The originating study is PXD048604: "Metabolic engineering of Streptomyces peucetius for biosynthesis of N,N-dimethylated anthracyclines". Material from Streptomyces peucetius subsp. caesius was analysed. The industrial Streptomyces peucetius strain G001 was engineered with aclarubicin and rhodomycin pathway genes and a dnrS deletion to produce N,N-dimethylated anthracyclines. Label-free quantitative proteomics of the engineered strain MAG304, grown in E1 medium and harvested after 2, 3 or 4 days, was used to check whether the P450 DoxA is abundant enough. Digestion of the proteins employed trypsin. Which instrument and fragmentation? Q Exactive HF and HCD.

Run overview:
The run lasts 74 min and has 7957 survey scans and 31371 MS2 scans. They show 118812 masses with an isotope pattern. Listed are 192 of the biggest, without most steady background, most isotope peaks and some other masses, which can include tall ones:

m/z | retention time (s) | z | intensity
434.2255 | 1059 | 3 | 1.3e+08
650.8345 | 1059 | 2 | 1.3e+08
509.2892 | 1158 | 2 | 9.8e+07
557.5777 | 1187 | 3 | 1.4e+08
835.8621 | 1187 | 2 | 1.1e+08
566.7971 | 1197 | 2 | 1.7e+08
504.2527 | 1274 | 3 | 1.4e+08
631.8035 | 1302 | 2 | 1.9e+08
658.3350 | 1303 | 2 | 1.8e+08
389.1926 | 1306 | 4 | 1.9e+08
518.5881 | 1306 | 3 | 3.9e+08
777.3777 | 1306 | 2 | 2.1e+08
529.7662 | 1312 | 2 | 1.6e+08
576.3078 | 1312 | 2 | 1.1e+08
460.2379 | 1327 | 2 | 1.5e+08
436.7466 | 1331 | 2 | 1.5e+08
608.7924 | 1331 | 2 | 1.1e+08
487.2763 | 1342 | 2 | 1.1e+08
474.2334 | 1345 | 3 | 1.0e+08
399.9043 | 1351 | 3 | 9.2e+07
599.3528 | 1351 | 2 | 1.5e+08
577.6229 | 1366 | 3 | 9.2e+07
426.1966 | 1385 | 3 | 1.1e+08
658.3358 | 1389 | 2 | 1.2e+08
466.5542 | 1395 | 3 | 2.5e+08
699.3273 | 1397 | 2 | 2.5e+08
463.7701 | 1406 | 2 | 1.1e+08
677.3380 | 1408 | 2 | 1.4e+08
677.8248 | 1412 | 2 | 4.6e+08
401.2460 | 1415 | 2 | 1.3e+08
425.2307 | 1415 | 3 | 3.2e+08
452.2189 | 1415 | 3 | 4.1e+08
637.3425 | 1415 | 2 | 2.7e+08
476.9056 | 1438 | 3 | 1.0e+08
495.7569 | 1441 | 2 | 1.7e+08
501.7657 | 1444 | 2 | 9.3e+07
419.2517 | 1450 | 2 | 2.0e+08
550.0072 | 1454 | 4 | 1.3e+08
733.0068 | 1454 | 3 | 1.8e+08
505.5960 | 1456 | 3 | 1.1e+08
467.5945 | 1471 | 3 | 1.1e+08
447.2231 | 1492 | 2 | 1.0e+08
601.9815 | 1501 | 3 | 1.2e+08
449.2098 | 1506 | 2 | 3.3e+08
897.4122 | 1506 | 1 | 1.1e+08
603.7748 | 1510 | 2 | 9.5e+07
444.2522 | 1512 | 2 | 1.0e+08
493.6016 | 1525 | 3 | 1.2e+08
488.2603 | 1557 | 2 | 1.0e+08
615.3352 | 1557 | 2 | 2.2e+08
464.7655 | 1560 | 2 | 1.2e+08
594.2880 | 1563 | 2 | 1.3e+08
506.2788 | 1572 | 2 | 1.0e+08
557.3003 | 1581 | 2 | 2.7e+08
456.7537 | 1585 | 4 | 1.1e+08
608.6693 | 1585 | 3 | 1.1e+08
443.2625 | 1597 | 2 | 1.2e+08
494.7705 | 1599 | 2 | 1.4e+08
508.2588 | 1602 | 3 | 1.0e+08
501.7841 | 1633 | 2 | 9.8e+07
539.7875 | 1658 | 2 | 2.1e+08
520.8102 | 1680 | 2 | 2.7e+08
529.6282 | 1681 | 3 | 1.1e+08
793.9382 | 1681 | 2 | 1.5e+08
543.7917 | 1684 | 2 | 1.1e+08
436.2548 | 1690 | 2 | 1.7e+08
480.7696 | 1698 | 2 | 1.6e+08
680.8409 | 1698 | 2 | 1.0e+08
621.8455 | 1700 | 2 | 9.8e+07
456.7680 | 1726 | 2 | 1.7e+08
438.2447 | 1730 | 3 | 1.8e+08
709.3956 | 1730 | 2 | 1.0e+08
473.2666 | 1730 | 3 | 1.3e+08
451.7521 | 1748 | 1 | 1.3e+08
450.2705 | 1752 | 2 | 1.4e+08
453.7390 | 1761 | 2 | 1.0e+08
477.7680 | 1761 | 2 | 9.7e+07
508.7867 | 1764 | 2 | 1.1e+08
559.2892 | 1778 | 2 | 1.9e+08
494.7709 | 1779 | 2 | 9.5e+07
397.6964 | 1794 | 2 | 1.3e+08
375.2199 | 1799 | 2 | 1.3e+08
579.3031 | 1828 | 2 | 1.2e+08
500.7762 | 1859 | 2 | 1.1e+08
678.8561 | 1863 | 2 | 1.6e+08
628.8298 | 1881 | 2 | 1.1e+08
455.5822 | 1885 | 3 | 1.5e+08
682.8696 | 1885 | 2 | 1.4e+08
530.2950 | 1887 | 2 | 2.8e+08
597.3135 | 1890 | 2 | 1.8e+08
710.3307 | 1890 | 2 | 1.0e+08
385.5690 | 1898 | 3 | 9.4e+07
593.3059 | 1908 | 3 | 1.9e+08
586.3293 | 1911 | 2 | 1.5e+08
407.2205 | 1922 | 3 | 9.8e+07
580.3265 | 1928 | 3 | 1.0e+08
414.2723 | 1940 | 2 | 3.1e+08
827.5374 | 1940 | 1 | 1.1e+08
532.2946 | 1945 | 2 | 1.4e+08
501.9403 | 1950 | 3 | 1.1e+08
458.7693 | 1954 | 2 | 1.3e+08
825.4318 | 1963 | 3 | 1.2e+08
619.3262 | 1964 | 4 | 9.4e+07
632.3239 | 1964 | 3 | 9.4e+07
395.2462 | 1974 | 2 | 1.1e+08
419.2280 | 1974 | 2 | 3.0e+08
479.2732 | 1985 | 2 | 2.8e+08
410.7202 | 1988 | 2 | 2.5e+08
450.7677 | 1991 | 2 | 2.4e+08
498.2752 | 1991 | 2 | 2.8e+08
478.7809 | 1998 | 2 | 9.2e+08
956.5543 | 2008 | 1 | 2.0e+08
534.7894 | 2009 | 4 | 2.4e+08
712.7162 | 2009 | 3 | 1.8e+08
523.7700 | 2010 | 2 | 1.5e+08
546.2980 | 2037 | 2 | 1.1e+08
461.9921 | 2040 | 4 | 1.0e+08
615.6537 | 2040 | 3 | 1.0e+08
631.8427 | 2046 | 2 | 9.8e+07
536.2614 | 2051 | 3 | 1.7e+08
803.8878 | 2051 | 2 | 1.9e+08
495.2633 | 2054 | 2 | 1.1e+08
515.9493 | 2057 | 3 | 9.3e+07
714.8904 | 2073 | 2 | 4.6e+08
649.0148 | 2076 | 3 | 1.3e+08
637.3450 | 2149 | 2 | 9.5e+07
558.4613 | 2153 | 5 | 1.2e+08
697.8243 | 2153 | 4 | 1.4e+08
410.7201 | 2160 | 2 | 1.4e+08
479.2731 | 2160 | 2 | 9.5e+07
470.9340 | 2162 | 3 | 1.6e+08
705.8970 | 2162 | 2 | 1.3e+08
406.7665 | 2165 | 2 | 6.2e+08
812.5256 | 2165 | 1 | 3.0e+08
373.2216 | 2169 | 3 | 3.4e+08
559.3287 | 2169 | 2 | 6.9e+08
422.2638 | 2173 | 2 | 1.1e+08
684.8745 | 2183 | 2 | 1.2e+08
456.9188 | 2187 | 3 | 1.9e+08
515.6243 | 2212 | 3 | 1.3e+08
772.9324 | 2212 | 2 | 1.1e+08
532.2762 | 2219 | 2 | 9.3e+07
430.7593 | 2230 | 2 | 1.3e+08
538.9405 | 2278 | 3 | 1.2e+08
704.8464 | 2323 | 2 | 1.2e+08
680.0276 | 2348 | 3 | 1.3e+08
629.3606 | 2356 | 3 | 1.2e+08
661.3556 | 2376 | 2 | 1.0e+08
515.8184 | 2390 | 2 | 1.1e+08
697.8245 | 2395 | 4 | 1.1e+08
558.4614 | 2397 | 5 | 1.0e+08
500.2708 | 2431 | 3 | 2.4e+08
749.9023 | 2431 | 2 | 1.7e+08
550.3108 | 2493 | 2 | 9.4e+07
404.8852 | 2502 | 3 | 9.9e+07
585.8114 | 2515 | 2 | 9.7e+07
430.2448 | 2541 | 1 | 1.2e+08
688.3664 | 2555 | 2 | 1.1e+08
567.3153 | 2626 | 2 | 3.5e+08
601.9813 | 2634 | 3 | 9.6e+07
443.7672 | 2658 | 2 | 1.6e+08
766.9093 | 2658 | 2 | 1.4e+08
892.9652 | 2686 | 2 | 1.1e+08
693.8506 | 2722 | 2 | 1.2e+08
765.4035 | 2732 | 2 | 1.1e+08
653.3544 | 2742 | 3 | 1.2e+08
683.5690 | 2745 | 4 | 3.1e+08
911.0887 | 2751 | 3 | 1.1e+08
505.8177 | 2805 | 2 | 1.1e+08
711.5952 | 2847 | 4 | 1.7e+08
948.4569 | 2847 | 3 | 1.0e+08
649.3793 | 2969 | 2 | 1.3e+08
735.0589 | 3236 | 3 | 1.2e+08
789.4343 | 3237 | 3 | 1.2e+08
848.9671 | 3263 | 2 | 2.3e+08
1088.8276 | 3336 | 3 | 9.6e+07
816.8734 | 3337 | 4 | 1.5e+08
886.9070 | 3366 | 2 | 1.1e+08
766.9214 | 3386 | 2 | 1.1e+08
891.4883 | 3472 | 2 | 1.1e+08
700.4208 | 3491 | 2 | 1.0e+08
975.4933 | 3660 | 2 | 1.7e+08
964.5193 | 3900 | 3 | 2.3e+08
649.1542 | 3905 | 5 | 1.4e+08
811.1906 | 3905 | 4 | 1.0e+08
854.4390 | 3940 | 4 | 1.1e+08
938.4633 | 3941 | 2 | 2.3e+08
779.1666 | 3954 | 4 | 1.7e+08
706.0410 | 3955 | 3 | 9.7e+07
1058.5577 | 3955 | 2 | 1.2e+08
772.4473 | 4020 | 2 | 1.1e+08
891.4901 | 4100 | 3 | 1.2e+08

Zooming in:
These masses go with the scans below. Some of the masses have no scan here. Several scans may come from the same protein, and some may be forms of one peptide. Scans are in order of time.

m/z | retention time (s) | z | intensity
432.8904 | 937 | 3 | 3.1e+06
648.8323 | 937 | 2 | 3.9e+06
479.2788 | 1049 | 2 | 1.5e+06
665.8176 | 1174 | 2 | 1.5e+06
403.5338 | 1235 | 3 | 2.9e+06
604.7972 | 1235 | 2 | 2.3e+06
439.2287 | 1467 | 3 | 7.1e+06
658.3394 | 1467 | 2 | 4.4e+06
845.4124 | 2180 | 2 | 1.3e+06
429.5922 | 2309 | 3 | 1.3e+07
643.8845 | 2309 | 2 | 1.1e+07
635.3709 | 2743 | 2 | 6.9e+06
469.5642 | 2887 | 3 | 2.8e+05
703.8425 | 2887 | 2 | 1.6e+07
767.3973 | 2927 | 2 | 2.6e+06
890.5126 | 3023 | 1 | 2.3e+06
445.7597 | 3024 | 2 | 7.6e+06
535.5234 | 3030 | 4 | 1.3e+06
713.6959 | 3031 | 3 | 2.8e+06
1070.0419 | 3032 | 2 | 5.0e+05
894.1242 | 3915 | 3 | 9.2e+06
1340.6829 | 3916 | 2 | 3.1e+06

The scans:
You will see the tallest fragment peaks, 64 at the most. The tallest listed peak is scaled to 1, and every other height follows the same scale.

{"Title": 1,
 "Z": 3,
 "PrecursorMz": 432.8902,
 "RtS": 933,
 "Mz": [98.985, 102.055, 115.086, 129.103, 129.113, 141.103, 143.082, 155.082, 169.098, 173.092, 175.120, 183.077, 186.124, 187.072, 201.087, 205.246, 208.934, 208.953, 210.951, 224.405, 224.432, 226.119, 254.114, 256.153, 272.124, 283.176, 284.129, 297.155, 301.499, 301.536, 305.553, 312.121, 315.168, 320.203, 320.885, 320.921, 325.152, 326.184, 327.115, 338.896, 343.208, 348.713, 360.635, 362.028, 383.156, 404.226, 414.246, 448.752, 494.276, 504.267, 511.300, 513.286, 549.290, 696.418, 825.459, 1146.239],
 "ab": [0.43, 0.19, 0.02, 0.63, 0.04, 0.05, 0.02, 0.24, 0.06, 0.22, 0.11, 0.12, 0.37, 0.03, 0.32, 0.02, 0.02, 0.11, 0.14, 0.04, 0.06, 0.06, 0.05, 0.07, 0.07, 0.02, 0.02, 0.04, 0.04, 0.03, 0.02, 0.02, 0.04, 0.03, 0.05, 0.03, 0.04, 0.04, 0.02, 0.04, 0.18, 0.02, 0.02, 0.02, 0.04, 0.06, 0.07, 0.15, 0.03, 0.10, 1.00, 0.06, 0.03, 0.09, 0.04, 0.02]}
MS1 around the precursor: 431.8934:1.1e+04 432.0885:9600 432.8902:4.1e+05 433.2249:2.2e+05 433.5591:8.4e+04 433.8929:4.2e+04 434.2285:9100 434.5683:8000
Interpretation: EAAEAEGKPAPAR, near certain, 99%
Protein: Transcription termination/antitermination protein NusG (nusG, A0ABY6IDK1)
Explained peaks: 175.12 is y1, 343.21 is y3, 414.25 is y4, 511.30 is y5, 256.15 is y5++, 320.20 is y6++, 696.42 is y7, 348.71 is y7++, 825.46 is y8, 448.75 is y9++, 201.09 is b2, 272.12 is b3, 326.18 is y3-NH3, 494.28 is y5-NH3, 404.23 is y8-H2O++, 504.27 is y10-H2O++, 183.08 is b2-H2O, 254.11 is b3-H2O, 383.16 is b4-H2O, 102.06 is a1, 173.09 is a2, 115.09 is AA-CO internal, 141.10 is PA-CO internal, 143.08 is AA internal, 169.10 is PA internal, 186.12 is GK internal, 187.07 is EG internal, 283.18 is GKP internal, 297.16 is EGK-H2O internal, 315.17 is EGK internal, 129.11 is immonium R

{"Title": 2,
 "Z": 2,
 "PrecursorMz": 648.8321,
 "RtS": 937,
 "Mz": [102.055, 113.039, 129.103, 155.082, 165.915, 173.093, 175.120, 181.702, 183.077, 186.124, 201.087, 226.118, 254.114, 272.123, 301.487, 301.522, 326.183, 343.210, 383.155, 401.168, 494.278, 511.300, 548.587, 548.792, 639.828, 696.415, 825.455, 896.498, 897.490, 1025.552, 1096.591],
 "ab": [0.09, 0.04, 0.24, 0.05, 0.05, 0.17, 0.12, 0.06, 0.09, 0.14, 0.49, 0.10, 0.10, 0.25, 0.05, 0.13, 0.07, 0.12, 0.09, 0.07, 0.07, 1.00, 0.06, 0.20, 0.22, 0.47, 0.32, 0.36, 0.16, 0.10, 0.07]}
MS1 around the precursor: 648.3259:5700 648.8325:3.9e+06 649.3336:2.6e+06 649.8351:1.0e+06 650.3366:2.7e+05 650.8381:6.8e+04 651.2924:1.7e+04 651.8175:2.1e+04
The same neutral mass as scan 1, at another charge and at about the same time. Recurring here: that scan's b2, b3, y1, y3, y5, y7 and y8.
Interpretation: EAAEAEGKPAPAR, near certain, 99%
Protein: Transcription termination/antitermination protein NusG (nusG, A0ABY6IDK1)
Explained peaks: 175.12 is y1, 343.21 is y3, 511.30 is y5, 696.42 is y7, 825.46 is y8, 896.50 is y9, 548.79 is y11++, 201.09 is b2, 272.12 is b3, 401.17 is b4, 326.18 is y3-NH3, 494.28 is y5-NH3, 183.08 is b2-H2O, 254.11 is b3-H2O, 383.16 is b4-H2O, 102.06 is a1, 173.09 is a2, 639.83 is p-H2O++, 186.12 is GK internal

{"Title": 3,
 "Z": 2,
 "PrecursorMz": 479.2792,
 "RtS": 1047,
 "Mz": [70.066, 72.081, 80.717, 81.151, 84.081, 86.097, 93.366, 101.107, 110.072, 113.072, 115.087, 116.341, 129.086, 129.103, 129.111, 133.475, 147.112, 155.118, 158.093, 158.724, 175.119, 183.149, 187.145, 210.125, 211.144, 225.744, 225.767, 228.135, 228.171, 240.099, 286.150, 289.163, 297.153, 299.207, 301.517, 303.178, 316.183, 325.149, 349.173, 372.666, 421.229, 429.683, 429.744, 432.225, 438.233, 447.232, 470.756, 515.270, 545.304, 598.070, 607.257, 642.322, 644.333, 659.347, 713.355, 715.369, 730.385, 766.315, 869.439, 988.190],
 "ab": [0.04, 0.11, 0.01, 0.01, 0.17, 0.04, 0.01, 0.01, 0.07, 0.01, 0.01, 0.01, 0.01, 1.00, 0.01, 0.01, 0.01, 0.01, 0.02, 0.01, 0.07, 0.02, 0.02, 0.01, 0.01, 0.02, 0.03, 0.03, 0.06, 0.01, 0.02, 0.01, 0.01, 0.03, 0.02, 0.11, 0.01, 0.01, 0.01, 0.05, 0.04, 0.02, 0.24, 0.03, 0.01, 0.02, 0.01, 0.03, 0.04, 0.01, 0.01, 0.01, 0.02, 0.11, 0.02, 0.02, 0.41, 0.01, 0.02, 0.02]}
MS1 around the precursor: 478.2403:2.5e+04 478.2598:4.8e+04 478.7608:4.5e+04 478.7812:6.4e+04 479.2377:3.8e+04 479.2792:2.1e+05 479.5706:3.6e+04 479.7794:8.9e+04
Interpretation: VKANLEQR, near certain, 99%
Protein: Transcription termination/antitermination protein NusG (nusG, A0ABY6IDK1)
Explained peaks: 175.12 is y1, 303.18 is y2, 432.23 is y3, 545.30 is y4, 659.35 is y5, 730.39 is y6, 429.74 is y7++, 228.17 is b2, 299.21 is b3, 158.09 is y1-NH3, 286.15 is y2-NH3, 642.32 is y5-NH3, 713.36 is y6-NH3, 421.23 is y7-NH3++, 211.14 is b2-NH3, 228.14 is NL internal, 72.08 is immonium V, 84.08 is immonium K-NH3, 86.10 is immonium L/I, 101.11 is immonium K

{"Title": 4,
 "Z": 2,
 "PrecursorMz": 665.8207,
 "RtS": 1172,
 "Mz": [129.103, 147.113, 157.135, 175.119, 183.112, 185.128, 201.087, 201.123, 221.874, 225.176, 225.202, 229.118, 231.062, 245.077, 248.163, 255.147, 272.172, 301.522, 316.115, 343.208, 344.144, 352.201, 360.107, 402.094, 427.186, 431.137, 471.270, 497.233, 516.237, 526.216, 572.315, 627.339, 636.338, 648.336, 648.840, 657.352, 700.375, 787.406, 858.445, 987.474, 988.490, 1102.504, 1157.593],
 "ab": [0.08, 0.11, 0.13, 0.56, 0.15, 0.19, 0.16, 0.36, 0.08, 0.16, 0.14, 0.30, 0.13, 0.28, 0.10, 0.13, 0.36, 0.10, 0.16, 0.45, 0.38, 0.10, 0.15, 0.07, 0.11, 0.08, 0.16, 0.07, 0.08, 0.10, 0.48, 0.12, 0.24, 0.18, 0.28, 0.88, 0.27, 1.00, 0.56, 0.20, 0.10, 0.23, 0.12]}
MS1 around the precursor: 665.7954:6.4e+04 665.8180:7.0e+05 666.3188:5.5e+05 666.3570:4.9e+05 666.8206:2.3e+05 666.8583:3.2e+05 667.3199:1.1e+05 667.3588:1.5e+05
Interpretation: LDDEASQTQAPR, near certain, 99%
Explained peaks: 175.12 is y1, 272.17 is y2, 343.21 is y3, 471.27 is y4, 572.32 is y5, 700.38 is y6, 787.41 is y7, 858.45 is y8, 987.47 is y9, 1102.50 is y10, 229.12 is b2, 344.14 is b3, 255.15 is y2-NH3, 526.22 is b5-H2O, 201.12 is a2, 201.09 is EA internal, 231.06 is DD internal, 245.08 is DE internal, 316.12 is DEA internal, 431.14 is DDEA internal

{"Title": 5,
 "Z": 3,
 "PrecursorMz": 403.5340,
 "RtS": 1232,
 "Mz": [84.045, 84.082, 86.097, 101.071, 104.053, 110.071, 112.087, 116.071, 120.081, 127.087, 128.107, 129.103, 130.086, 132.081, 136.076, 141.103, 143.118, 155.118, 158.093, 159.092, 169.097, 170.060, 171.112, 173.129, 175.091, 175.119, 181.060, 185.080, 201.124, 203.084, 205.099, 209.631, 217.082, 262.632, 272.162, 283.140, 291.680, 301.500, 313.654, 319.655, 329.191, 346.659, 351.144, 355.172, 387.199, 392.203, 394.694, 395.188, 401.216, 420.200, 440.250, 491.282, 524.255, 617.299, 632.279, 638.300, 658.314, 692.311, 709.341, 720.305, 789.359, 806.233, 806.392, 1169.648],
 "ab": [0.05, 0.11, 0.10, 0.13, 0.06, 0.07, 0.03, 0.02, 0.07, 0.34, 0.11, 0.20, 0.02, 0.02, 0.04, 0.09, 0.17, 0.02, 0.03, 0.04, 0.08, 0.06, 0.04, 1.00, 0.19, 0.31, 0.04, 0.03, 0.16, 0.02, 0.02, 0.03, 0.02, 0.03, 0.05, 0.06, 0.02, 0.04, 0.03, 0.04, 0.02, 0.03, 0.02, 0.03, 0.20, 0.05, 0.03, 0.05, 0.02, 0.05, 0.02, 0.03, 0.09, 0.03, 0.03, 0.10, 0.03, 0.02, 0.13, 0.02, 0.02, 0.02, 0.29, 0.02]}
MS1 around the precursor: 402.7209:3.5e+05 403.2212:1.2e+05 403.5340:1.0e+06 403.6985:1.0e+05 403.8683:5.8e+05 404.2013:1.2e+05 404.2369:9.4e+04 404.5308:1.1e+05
Interpretation: TVAMPANHPDR, near certain, 99%
Explained peaks: 175.12 is y1, 387.20 is y3, 524.26 is y4, 262.63 is y4++, 638.30 is y5, 319.66 is y5++, 709.34 is y6, 355.17 is y6++, 806.39 is y7, 201.12 is b2, 272.16 is b3, 158.09 is y1-NH3, 692.31 is y6-NH3, 346.66 is y6-NH3++, 789.36 is y7-NH3, 394.69 is y7-H2O++, 395.19 is y7-NH3++, 173.13 is a2, 141.10 is PA-CO internal, 143.12 is VA-CO internal, 169.10 is PA internal, 171.11 is VA internal, 175.09 is AM-CO internal, 203.08 is AM internal, 283.14 is PAN internal, 420.20 is PANH internal, 632.28 is PANHPD internal, 104.05 is immonium M, 110.07 is immonium H, 112.09 is immonium R-NH3

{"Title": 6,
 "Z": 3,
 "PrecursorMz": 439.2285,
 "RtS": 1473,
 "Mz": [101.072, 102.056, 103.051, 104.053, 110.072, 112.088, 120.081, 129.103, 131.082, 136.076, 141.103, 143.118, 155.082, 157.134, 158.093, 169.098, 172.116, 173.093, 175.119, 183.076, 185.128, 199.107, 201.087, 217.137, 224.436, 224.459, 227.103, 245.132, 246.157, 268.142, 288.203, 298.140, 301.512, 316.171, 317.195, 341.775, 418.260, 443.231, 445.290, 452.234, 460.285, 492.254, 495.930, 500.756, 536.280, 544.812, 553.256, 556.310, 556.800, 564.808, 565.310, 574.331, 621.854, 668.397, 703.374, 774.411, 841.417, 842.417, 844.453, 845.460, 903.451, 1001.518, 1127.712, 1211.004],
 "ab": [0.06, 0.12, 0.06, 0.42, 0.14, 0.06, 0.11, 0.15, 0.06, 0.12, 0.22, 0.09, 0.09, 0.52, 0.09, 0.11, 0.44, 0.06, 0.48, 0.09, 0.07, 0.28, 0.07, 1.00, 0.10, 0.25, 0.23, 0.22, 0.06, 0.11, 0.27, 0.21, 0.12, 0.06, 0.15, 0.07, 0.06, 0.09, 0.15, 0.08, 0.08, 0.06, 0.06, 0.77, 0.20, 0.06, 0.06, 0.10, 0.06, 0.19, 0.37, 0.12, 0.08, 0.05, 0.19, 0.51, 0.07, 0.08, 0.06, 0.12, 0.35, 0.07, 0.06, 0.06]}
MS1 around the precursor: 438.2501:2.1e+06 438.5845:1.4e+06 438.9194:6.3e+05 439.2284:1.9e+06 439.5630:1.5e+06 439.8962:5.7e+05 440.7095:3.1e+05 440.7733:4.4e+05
Interpretation: MLAPEAEEKAAR, near certain, 99%
Protein: Transcription termination/antitermination protein NusG (nusG, A0ABY6IDK1)
Explained peaks: 175.12 is y1, 246.16 is y2, 317.20 is y3, 445.29 is y4, 574.33 is y5, 703.37 is y6, 774.41 is y7, 903.45 is y8, 452.23 is y8++, 500.76 is y9++, 536.28 is y10++, 245.13 is b2, 316.17 is b3, 158.09 is y1-NH3, 443.23 is y8-H2O++, 217.14 is a2, 141.10 is AP-CO internal, 157.13 is LA-CO internal, 169.10 is AP internal, 173.09 is EA-CO internal, 183.08 is EA-H2O internal, 185.13 is LA internal, 199.11 is PE-CO internal, 201.09 is EA internal, 227.10 is PE internal, 298.14 is APE internal, 102.06 is immonium E, 104.05 is immonium M, 112.09 is immonium R-NH3

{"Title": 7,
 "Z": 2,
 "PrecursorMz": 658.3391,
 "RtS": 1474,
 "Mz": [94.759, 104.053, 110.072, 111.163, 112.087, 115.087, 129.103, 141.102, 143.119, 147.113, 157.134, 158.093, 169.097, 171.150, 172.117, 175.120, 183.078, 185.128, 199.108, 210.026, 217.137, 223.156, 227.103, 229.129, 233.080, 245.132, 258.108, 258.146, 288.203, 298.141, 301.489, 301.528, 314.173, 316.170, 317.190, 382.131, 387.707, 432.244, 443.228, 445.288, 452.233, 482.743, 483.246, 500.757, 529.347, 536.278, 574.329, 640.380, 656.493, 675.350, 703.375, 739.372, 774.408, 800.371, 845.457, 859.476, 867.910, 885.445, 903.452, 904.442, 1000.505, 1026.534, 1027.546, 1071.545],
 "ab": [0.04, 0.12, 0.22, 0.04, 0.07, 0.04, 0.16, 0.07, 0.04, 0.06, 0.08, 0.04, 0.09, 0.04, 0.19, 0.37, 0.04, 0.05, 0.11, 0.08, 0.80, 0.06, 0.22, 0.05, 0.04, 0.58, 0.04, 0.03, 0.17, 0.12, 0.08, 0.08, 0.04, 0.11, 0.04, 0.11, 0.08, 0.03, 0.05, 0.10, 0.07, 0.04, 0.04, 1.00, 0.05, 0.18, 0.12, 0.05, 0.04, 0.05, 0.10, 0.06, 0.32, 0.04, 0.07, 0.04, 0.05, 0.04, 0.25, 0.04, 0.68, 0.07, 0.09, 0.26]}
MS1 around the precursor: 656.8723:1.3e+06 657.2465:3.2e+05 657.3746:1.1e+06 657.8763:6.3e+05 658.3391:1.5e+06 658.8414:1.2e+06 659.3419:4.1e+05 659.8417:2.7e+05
Same neutral mass as scan 6, at another charge and at about the same time. Shared peaks include that scan's y4, y5, y6, y7, y8, y8++, y9++ and y10++.
Interpretation: MLAPEAEEKAAR, near certain, 99%
Protein: Transcription termination/antitermination protein NusG (nusG, A0ABY6IDK1)
Explained peaks: 175.12 is y1, 317.19 is y3, 445.29 is y4, 574.33 is y5, 703.38 is y6, 774.41 is y7, 387.71 is y7++, 903.45 is y8, 452.23 is y8++, 1000.51 is y9, 500.76 is y9++, 1071.55 is y10, 536.28 is y10++, 245.13 is b2, 316.17 is b3, 158.09 is y1-NH3, 229.13 is y2-NH3, 885.45 is y8-H2O, 443.23 is y8-H2O++, 217.14 is a2, 141.10 is AP-CO internal, 157.13 is LA-CO internal, 169.10 is AP internal, 185.13 is LA internal, 199.11 is PE-CO internal, 227.10 is PE internal, 258.15 is EK internal, 298.14 is APE internal, 104.05 is immonium M, 112.09 is immonium R-NH3

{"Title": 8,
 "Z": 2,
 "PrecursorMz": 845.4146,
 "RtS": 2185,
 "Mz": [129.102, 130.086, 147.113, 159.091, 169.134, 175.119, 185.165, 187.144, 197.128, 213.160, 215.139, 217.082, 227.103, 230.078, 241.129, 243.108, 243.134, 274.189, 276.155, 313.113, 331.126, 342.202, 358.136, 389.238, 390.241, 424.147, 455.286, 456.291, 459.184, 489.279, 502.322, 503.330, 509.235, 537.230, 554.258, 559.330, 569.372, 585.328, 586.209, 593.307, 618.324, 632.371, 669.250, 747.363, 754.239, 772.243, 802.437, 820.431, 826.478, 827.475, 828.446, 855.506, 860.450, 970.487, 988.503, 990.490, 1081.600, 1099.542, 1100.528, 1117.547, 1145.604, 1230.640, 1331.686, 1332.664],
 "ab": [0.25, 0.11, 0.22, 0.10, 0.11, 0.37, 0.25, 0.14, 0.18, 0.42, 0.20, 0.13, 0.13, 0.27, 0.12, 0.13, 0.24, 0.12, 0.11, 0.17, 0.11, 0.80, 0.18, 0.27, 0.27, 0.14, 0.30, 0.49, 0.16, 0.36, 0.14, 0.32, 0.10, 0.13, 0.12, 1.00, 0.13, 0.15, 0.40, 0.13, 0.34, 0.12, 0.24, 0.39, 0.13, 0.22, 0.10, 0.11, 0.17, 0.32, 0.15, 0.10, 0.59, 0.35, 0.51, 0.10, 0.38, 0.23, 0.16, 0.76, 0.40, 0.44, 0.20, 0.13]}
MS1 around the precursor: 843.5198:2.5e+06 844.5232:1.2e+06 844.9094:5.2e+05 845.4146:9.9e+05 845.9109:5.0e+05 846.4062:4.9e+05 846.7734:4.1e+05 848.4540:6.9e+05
Interpretation: GANDTLEQLEEARDK isolated at M+1, near certain, 99%
Protein: Superoxide dismutase (OGH68_11990, A0ABY6I5M7)
Explained peaks: 147.11 is y1, 489.28 is y4, 618.32 is y5, 747.36 is y6, 860.45 is y7, 988.50 is y8, 1117.55 is y9, 1230.64 is y10, 1331.69 is y11, 243.11 is b3, 358.14 is b4, 459.18 is b5, 129.10 is y1-H2O, 130.09 is y1-NH3, 970.49 is y8-H2O, 1099.54 is y9-H2O, 1100.53 is y9-NH3, 554.26 is b6-H2O, 313.11 is NDT-H2O internal, 331.13 is NDT internal

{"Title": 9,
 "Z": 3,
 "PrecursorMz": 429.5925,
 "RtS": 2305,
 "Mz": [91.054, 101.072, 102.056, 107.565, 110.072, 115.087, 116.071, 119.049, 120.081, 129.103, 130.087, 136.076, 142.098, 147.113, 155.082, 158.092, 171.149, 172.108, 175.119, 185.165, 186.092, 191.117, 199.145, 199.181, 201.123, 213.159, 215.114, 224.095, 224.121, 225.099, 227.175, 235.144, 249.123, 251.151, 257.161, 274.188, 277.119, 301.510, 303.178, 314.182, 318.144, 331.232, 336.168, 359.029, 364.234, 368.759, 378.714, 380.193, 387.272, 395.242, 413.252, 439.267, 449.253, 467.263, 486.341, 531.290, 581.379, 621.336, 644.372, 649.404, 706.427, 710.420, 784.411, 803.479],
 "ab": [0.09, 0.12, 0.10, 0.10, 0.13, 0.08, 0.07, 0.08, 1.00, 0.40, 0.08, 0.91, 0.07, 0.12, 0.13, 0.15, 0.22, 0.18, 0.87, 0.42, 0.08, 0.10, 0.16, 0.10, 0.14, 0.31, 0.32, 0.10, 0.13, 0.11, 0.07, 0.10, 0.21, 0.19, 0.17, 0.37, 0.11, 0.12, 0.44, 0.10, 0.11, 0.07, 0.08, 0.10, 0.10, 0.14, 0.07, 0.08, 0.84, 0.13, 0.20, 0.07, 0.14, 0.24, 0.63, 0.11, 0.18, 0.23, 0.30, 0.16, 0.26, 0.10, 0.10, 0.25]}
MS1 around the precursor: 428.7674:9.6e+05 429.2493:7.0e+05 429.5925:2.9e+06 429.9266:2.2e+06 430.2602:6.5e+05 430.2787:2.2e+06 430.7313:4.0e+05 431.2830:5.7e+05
Interpretation: QNKLPGYVLVR, near certain, 99%
Protein: Transcription termination/antitermination protein NusG (nusG, A0ABY6IDK1)
Explained peaks: 175.12 is y1, 274.19 is y2, 387.27 is y3, 486.34 is y4, 649.40 is y5, 706.43 is y6, 803.48 is y7, 158.09 is y1-NH3, 257.16 is y2-NH3, 225.10 is b2-H2O, 467.26 is b4-NH3, 621.34 is b6-NH3, 101.07 is a1, 215.11 is a2, 155.08 is PG internal, 185.17 is VL-CO internal, 213.16 is VL internal, 318.14 is PGY internal, 136.08 is immonium Y

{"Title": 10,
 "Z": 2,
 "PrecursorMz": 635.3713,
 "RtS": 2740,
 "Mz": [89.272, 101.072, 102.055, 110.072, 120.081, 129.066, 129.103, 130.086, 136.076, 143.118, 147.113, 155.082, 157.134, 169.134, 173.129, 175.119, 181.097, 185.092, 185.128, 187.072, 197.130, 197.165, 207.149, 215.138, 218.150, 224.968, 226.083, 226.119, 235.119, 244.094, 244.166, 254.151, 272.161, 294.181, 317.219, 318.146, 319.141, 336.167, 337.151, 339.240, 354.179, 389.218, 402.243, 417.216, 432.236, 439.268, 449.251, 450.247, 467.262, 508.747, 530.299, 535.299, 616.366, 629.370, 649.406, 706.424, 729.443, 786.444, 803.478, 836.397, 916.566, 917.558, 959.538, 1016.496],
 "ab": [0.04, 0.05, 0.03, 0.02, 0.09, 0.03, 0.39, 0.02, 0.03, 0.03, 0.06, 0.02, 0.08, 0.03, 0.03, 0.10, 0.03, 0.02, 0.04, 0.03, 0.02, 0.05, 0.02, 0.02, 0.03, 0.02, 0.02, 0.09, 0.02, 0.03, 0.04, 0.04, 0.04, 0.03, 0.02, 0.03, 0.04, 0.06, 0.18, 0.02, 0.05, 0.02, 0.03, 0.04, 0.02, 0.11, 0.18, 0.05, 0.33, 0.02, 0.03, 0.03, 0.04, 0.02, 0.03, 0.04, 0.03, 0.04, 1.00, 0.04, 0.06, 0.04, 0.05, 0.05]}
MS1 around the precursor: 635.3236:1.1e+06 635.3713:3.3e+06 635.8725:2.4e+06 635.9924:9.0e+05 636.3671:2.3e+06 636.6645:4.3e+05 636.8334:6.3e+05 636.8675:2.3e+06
Relative to scan 9, the neutral mass is about 17.03 Da lighter. The peaks in common include scan 9's y1, y5, y6 and y7.
Interpretation: (pyro)-QNKLPGYVLVR, near certain, 99%
Protein: Transcription termination/antitermination protein NusG (nusG, A0ABY6IDK1)
Explained peaks: 175.12 is y1, 649.41 is y5, 706.42 is y6, 803.48 is y7, 402.24 is y7++, 916.57 is y8, 226.08 is b2, 354.18 is b3, 467.26 is b4, 786.44 is y7-NH3, 336.17 is b3-H2O, 337.15 is b3-NH3, 449.25 is b4-H2O, 439.27 is a4, 155.08 is PG internal, 318.15 is PGY internal, 339.24 is KLP internal, 417.22 is PGYV internal, 530.30 is PGYVL internal, 629.37 is PGYVLV internal, 101.07 is immonium Q, 136.08 is immonium Y

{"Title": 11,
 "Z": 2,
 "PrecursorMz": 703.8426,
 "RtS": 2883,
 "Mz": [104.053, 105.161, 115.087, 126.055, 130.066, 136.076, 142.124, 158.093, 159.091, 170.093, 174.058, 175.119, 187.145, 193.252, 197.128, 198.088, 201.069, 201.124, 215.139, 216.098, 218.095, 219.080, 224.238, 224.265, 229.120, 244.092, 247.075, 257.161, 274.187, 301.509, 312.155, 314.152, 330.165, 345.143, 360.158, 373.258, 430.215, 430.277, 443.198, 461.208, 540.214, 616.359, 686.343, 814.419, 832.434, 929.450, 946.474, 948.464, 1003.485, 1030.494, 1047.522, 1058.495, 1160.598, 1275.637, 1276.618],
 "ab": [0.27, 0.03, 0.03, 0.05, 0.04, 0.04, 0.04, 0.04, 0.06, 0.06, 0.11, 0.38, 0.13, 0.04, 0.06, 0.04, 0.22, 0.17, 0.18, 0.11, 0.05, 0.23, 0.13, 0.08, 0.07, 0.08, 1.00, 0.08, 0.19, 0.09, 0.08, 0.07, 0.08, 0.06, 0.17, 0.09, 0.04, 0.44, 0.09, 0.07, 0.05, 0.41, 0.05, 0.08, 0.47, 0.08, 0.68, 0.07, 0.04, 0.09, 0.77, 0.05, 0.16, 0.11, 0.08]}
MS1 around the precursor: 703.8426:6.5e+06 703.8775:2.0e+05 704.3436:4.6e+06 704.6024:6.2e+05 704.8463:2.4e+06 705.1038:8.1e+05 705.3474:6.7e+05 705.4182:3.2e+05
Interpretation: MDLTNESWGVVR, near certain, 99%
Protein: Transcription termination/antitermination protein NusG (nusG, A0ABY6IDK1)
Explained peaks: 175.12 is y1, 274.19 is y2, 373.26 is y3, 430.28 is y4, 616.36 is y5, 832.43 is y7, 946.47 is y8, 1047.52 is y9, 1160.60 is y10, 1275.64 is y11, 247.08 is b2, 360.16 is b3, 461.21 is b4, 158.09 is y1-NH3, 257.16 is y2-NH3, 814.42 is y7-H2O, 929.45 is y8-NH3, 1030.49 is y9-NH3, 443.20 is b4-H2O, 219.08 is a2, 187.15 is LT-CO internal, 197.13 is LT-H2O internal, 198.09 is TN-H2O internal, 201.12 is DL-CO internal, 215.14 is LT internal, 216.10 is TN internal, 229.12 is DL internal, 244.09 is NE internal, 312.16 is DLT-H2O internal, 330.17 is DLT internal, 345.14 is TNE internal, 104.05 is immonium M, 159.09 is immonium W

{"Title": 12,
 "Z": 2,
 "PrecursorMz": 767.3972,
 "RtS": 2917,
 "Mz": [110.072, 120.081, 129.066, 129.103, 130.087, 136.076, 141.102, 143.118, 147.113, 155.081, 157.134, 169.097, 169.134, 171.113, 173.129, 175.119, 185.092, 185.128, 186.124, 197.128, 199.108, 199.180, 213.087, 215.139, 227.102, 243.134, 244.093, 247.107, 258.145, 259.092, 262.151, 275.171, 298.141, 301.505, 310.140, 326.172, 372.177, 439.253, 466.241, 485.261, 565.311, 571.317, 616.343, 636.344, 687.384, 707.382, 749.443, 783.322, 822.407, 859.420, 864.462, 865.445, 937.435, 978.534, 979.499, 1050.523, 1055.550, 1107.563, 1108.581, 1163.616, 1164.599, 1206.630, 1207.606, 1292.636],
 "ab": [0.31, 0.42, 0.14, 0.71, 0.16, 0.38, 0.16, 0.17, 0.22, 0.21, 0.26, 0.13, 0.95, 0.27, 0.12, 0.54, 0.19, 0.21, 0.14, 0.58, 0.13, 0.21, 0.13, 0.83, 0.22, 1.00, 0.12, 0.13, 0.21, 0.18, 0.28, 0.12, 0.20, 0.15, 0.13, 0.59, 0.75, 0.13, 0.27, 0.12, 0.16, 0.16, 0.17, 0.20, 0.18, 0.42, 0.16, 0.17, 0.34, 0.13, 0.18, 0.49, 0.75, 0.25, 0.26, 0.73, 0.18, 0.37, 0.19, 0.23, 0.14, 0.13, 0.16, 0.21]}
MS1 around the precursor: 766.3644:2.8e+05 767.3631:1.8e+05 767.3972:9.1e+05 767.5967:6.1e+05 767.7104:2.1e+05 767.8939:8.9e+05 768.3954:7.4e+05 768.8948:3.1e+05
Interpretation: ETPVELSFDQIQK, very likely, 90%
Protein: Transcription termination/antitermination protein NusG (nusG, A0ABY6IDK1)
Explained peaks: 147.11 is y1, 275.17 is y2, 865.45 is y7, 978.53 is y8, 1107.56 is y9, 1206.63 is y10, 129.10 is y1-H2O, 130.09 is y1-NH3, 258.15 is y2-NH3, 213.09 is b2-H2O, 310.14 is b3-H2O, 120.08 is immonium F

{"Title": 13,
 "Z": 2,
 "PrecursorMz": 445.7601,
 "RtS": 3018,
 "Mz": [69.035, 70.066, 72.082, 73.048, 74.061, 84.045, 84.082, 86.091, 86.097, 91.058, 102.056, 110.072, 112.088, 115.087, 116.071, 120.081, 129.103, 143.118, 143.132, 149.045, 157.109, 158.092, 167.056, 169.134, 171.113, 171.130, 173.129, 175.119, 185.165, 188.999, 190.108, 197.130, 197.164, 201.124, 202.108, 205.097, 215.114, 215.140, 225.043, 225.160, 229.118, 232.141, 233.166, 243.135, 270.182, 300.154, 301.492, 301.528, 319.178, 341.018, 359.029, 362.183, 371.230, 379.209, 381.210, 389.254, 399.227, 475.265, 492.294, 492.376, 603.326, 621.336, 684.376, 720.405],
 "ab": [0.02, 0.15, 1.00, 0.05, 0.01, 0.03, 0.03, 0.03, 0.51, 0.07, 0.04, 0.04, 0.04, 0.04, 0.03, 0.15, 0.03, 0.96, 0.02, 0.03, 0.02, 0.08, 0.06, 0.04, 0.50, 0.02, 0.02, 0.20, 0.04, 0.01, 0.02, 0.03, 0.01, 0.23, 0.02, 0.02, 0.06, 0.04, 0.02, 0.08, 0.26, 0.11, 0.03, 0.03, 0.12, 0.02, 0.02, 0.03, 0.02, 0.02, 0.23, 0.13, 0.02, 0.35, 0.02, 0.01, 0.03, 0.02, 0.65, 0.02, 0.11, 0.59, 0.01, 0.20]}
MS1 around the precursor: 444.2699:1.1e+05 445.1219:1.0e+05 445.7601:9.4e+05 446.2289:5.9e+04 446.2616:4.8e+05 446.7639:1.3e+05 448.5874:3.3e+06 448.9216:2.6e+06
Interpretation: GLVEIFGR, near certain, 99%
Protein: Transcription termination/antitermination protein NusG (nusG, A0ABY6IDK1)
Explained peaks: 175.12 is y1, 232.14 is y2, 379.21 is y3, 492.29 is y4, 621.34 is y5, 720.41 is y6, 171.11 is b2, 270.18 is b3, 399.23 is b4, 157.11 is y1-H2O, 158.09 is y1-NH3, 215.11 is y2-NH3, 362.18 is y3-NH3, 475.27 is y4-NH3, 603.33 is y5-H2O, 381.21 is b4-H2O, 143.12 is a2, 371.23 is a4, 201.12 is VE-CO internal, 205.10 is FG internal, 215.14 is EI-CO internal, 229.12 is VE internal, 243.14 is EI internal, 72.08 is immonium V, 84.05 is immonium E-H2O, 86.10 is immonium L/I, 102.06 is immonium E, 112.09 is immonium R-NH3, 120.08 is immonium F

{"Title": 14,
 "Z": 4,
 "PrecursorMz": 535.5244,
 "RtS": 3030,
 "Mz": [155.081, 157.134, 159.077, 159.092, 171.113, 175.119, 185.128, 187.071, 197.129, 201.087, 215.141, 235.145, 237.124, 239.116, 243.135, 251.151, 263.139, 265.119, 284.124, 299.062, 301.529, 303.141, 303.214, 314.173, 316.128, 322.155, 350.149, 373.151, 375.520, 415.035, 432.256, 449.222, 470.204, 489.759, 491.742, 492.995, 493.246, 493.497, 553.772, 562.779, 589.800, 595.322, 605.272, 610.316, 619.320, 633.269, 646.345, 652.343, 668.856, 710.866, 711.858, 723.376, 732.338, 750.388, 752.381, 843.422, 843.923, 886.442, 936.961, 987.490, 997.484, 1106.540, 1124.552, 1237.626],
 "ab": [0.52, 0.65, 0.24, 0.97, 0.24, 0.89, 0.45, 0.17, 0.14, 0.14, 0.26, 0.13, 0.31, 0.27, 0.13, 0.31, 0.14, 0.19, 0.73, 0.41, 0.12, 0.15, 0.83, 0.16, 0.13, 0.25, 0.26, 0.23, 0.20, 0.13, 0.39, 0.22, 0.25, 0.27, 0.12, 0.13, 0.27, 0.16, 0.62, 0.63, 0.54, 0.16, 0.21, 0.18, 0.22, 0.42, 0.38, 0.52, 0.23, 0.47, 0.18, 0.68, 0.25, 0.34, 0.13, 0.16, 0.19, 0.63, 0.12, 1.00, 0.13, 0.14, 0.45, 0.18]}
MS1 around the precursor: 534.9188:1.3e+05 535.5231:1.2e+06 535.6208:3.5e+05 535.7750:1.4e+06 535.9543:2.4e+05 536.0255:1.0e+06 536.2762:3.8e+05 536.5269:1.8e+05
Interpretation: GLPGEWYVIHTYAGYEKR, near certain, 99%
Protein: Transcription termination/antitermination protein NusG (nusG, A0ABY6IDK1)
Explained peaks: 175.12 is y1, 303.21 is y2, 432.26 is y3, 595.32 is y4, 652.34 is y5, 723.38 is y6, 886.44 is y7, 987.49 is y8, 1124.55 is y9, 562.78 is y9++, 375.52 is y9+++, 1237.63 is y10, 619.32 is y10++, 668.86 is y11++, 750.39 is y12++, 843.42 is y13++, 493.00 is y16++++, 171.11 is b2, 1106.54 is y9-H2O, 553.77 is y9-H2O++, 610.32 is y10-H2O++, 155.08 is PG internal, 159.08 is GE-CO internal, 187.07 is GE internal, 235.15 is YV-CO internal, 237.12 is TY-CO internal, 239.12 is HT internal, 251.15 is IH internal, 263.14 is YV internal, 265.12 is TY internal, 284.12 is PGE internal, 316.13 is EW internal, 322.16 is WY-CO internal, 350.15 is WY internal, 373.15 is GEW internal, 449.22 is WYV internal, 470.20 is PGEW internal, 633.27 is PGEWY internal, 732.34 is PGEWYV internal, 159.09 is immonium W, 493.25 is y16++++ iso1, 493.50 is y16++++ iso2, 843.92 is y13++ iso1

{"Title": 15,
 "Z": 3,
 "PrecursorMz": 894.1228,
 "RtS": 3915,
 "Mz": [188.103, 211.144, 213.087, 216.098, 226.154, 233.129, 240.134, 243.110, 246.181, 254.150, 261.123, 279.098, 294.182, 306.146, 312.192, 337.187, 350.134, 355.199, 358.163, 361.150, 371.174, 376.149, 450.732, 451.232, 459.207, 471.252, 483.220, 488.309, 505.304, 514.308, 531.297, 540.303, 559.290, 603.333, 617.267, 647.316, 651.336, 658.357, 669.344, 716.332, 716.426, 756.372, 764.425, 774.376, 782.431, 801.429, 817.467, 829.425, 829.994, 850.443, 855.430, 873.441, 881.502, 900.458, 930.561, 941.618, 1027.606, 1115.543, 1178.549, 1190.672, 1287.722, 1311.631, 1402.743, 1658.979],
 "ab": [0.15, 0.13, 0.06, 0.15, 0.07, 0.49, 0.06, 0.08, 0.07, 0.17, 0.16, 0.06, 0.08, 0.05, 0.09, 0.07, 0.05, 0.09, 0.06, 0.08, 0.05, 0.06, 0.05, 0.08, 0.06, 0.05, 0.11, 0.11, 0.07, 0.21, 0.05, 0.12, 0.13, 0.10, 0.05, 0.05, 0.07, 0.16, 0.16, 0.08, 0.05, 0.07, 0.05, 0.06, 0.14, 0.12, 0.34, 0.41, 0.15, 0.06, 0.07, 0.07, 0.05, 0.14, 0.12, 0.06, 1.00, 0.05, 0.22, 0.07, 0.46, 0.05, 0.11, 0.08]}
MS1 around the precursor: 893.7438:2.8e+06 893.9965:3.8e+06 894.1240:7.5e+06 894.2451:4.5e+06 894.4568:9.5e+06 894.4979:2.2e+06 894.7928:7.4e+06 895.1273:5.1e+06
Interpretation: NTPGVTGFVGNAYDPYPLTLDEIVK, near certain, 99%
Protein: Transcription termination/antitermination protein NusG (nusG, A0ABY6IDK1)
Explained peaks: 246.18 is y2, 488.31 is y4, 603.33 is y5, 716.43 is y6, 817.47 is y7, 930.56 is y8, 1027.61 is y9, 514.31 is y9++, 1190.67 is y10, 1287.72 is y11, 1402.74 is y12, 216.10 is b2, 774.38 is b8, 873.44 is b9, 1115.54 is b12, 505.30 is y9-H2O++, 451.23 is b5-H2O, 756.37 is b8-H2O, 855.43 is b9-H2O, 188.10 is a2, 211.14 is PL internal, 213.09 is DP internal, 233.13 is PY-CO internal, 243.11 is GNA internal, 254.15 is PGV internal, 261.12 is PY internal, 279.10 is YD internal, 294.18 is PLT-H2O internal, 306.15 is TGF internal, 312.19 is PLT internal, 350.13 is AYD internal, 355.20 is TPGV internal, 358.16 is LDE internal, 376.15 is YDP internal, 459.21 is TLDE internal, 540.30 is PLTLD internal, 559.29 is PGVTGF internal, 669.34 is PLTLDE internal

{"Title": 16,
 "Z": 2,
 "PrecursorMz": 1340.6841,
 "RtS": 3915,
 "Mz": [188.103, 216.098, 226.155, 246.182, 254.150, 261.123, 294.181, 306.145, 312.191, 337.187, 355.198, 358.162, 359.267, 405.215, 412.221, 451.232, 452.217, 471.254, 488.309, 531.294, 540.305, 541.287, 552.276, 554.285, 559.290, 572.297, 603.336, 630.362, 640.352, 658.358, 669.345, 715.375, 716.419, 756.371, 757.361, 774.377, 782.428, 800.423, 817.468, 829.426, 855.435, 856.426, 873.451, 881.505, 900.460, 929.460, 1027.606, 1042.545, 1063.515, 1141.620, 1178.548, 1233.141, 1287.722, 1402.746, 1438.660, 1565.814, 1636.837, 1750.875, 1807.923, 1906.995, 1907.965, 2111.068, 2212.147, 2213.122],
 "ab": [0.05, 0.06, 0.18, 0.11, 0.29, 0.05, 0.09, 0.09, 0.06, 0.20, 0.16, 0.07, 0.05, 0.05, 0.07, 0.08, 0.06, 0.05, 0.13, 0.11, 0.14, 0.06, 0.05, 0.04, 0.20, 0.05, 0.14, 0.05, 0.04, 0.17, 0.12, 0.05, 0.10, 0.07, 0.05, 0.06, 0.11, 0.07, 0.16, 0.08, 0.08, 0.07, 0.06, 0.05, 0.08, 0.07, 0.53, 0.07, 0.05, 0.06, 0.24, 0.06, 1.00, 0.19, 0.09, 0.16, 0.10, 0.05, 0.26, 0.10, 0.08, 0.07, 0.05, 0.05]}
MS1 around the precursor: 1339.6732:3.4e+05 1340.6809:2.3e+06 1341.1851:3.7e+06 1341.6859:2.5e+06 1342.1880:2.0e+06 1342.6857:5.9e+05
Same neutral mass as scan 15, in a different charge state and at about the same time. Recurring here: scan 15's y2, y4, y5, y6, y7, y9, y11 and y12.
Interpretation: NTPGVTGFVGNAYDPYPLTLDEIVK, near certain, 99%
Protein: Transcription termination/antitermination protein NusG (nusG, A0ABY6IDK1)
Explained peaks: 246.18 is y2, 359.27 is y3, 488.31 is y4, 603.34 is y5, 716.42 is y6, 817.47 is y7, 1027.61 is y9, 1287.72 is y11, 1402.75 is y12, 1565.81 is y13, 1636.84 is y14, 1750.88 is y15, 1807.92 is y16, 1907.00 is y17, 2111.07 is y19, 2212.15 is y20, 1233.14 is y23++, 216.10 is b2, 774.38 is b8, 873.45 is b9, 451.23 is b5-H2O, 452.22 is b5-NH3, 552.28 is b6-H2O, 756.37 is b8-H2O, 757.36 is b8-NH3, 855.44 is b9-H2O, 856.43 is b9-NH3, 188.10 is a2, 254.15 is PGV internal, 261.12 is PY internal, 294.18 is PLT-H2O internal, 306.15 is TGF internal, 312.19 is PLT internal, 355.20 is TPGV internal, 358.16 is LDE internal, 405.22 is VTGF internal, 412.22 is PGVTG internal, 540.31 is PLTLD internal, 559.29 is PGVTGF internal, 669.35 is PLTLDE internal

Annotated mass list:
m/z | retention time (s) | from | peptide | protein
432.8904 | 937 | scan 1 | EAAEAEGKPAPAR | nusG
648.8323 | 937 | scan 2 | EAAEAEGKPAPAR | nusG
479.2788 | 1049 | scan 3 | VKANLEQR | nusG
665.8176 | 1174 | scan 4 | LDDEASQTQAPR | -
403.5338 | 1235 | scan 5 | TVAMPANHPDR | -
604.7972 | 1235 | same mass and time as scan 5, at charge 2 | TVAMPANHPDR | -
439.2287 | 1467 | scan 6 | MLAPEAEEKAAR | nusG
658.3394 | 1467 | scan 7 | MLAPEAEEKAAR | nusG
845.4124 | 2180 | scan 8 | GANDTLEQLEEARDK isolated at M+1 | Superoxide dismutase (A0ABY6I5M7)
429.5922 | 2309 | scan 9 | QNKLPGYVLVR | nusG
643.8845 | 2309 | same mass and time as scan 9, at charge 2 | QNKLPGYVLVR | nusG
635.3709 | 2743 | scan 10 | (pyro)-QNKLPGYVLVR | nusG
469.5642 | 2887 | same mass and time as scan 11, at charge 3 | MDLTNESWGVVR | nusG
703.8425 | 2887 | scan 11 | MDLTNESWGVVR | nusG
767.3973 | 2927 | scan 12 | ETPVELSFDQIQK | nusG
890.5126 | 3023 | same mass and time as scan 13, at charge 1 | GLVEIFGR | nusG
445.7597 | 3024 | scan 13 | GLVEIFGR | nusG
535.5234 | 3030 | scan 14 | GLPGEWYVIHTYAGYEKR | nusG
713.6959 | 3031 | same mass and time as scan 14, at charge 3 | GLPGEWYVIHTYAGYEKR | nusG
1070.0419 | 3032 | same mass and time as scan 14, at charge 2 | GLPGEWYVIHTYAGYEKR | nusG
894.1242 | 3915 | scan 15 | NTPGVTGFVGNAYDPYPLTLDEIVK | nusG
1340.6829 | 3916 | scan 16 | NTPGVTGFVGNAYDPYPLTLDEIVK | nusG

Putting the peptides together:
- Scans 1, 2, 3, 6, 7, 9, 10, 11, 12, 13, 14, 15 and 16: 9 peptides of Transcription termination/antitermination protein NusG (nusG, A0ABY6IDK1). These scans cover residues 99-124, 157-229 and 270-290 of its 291 residues.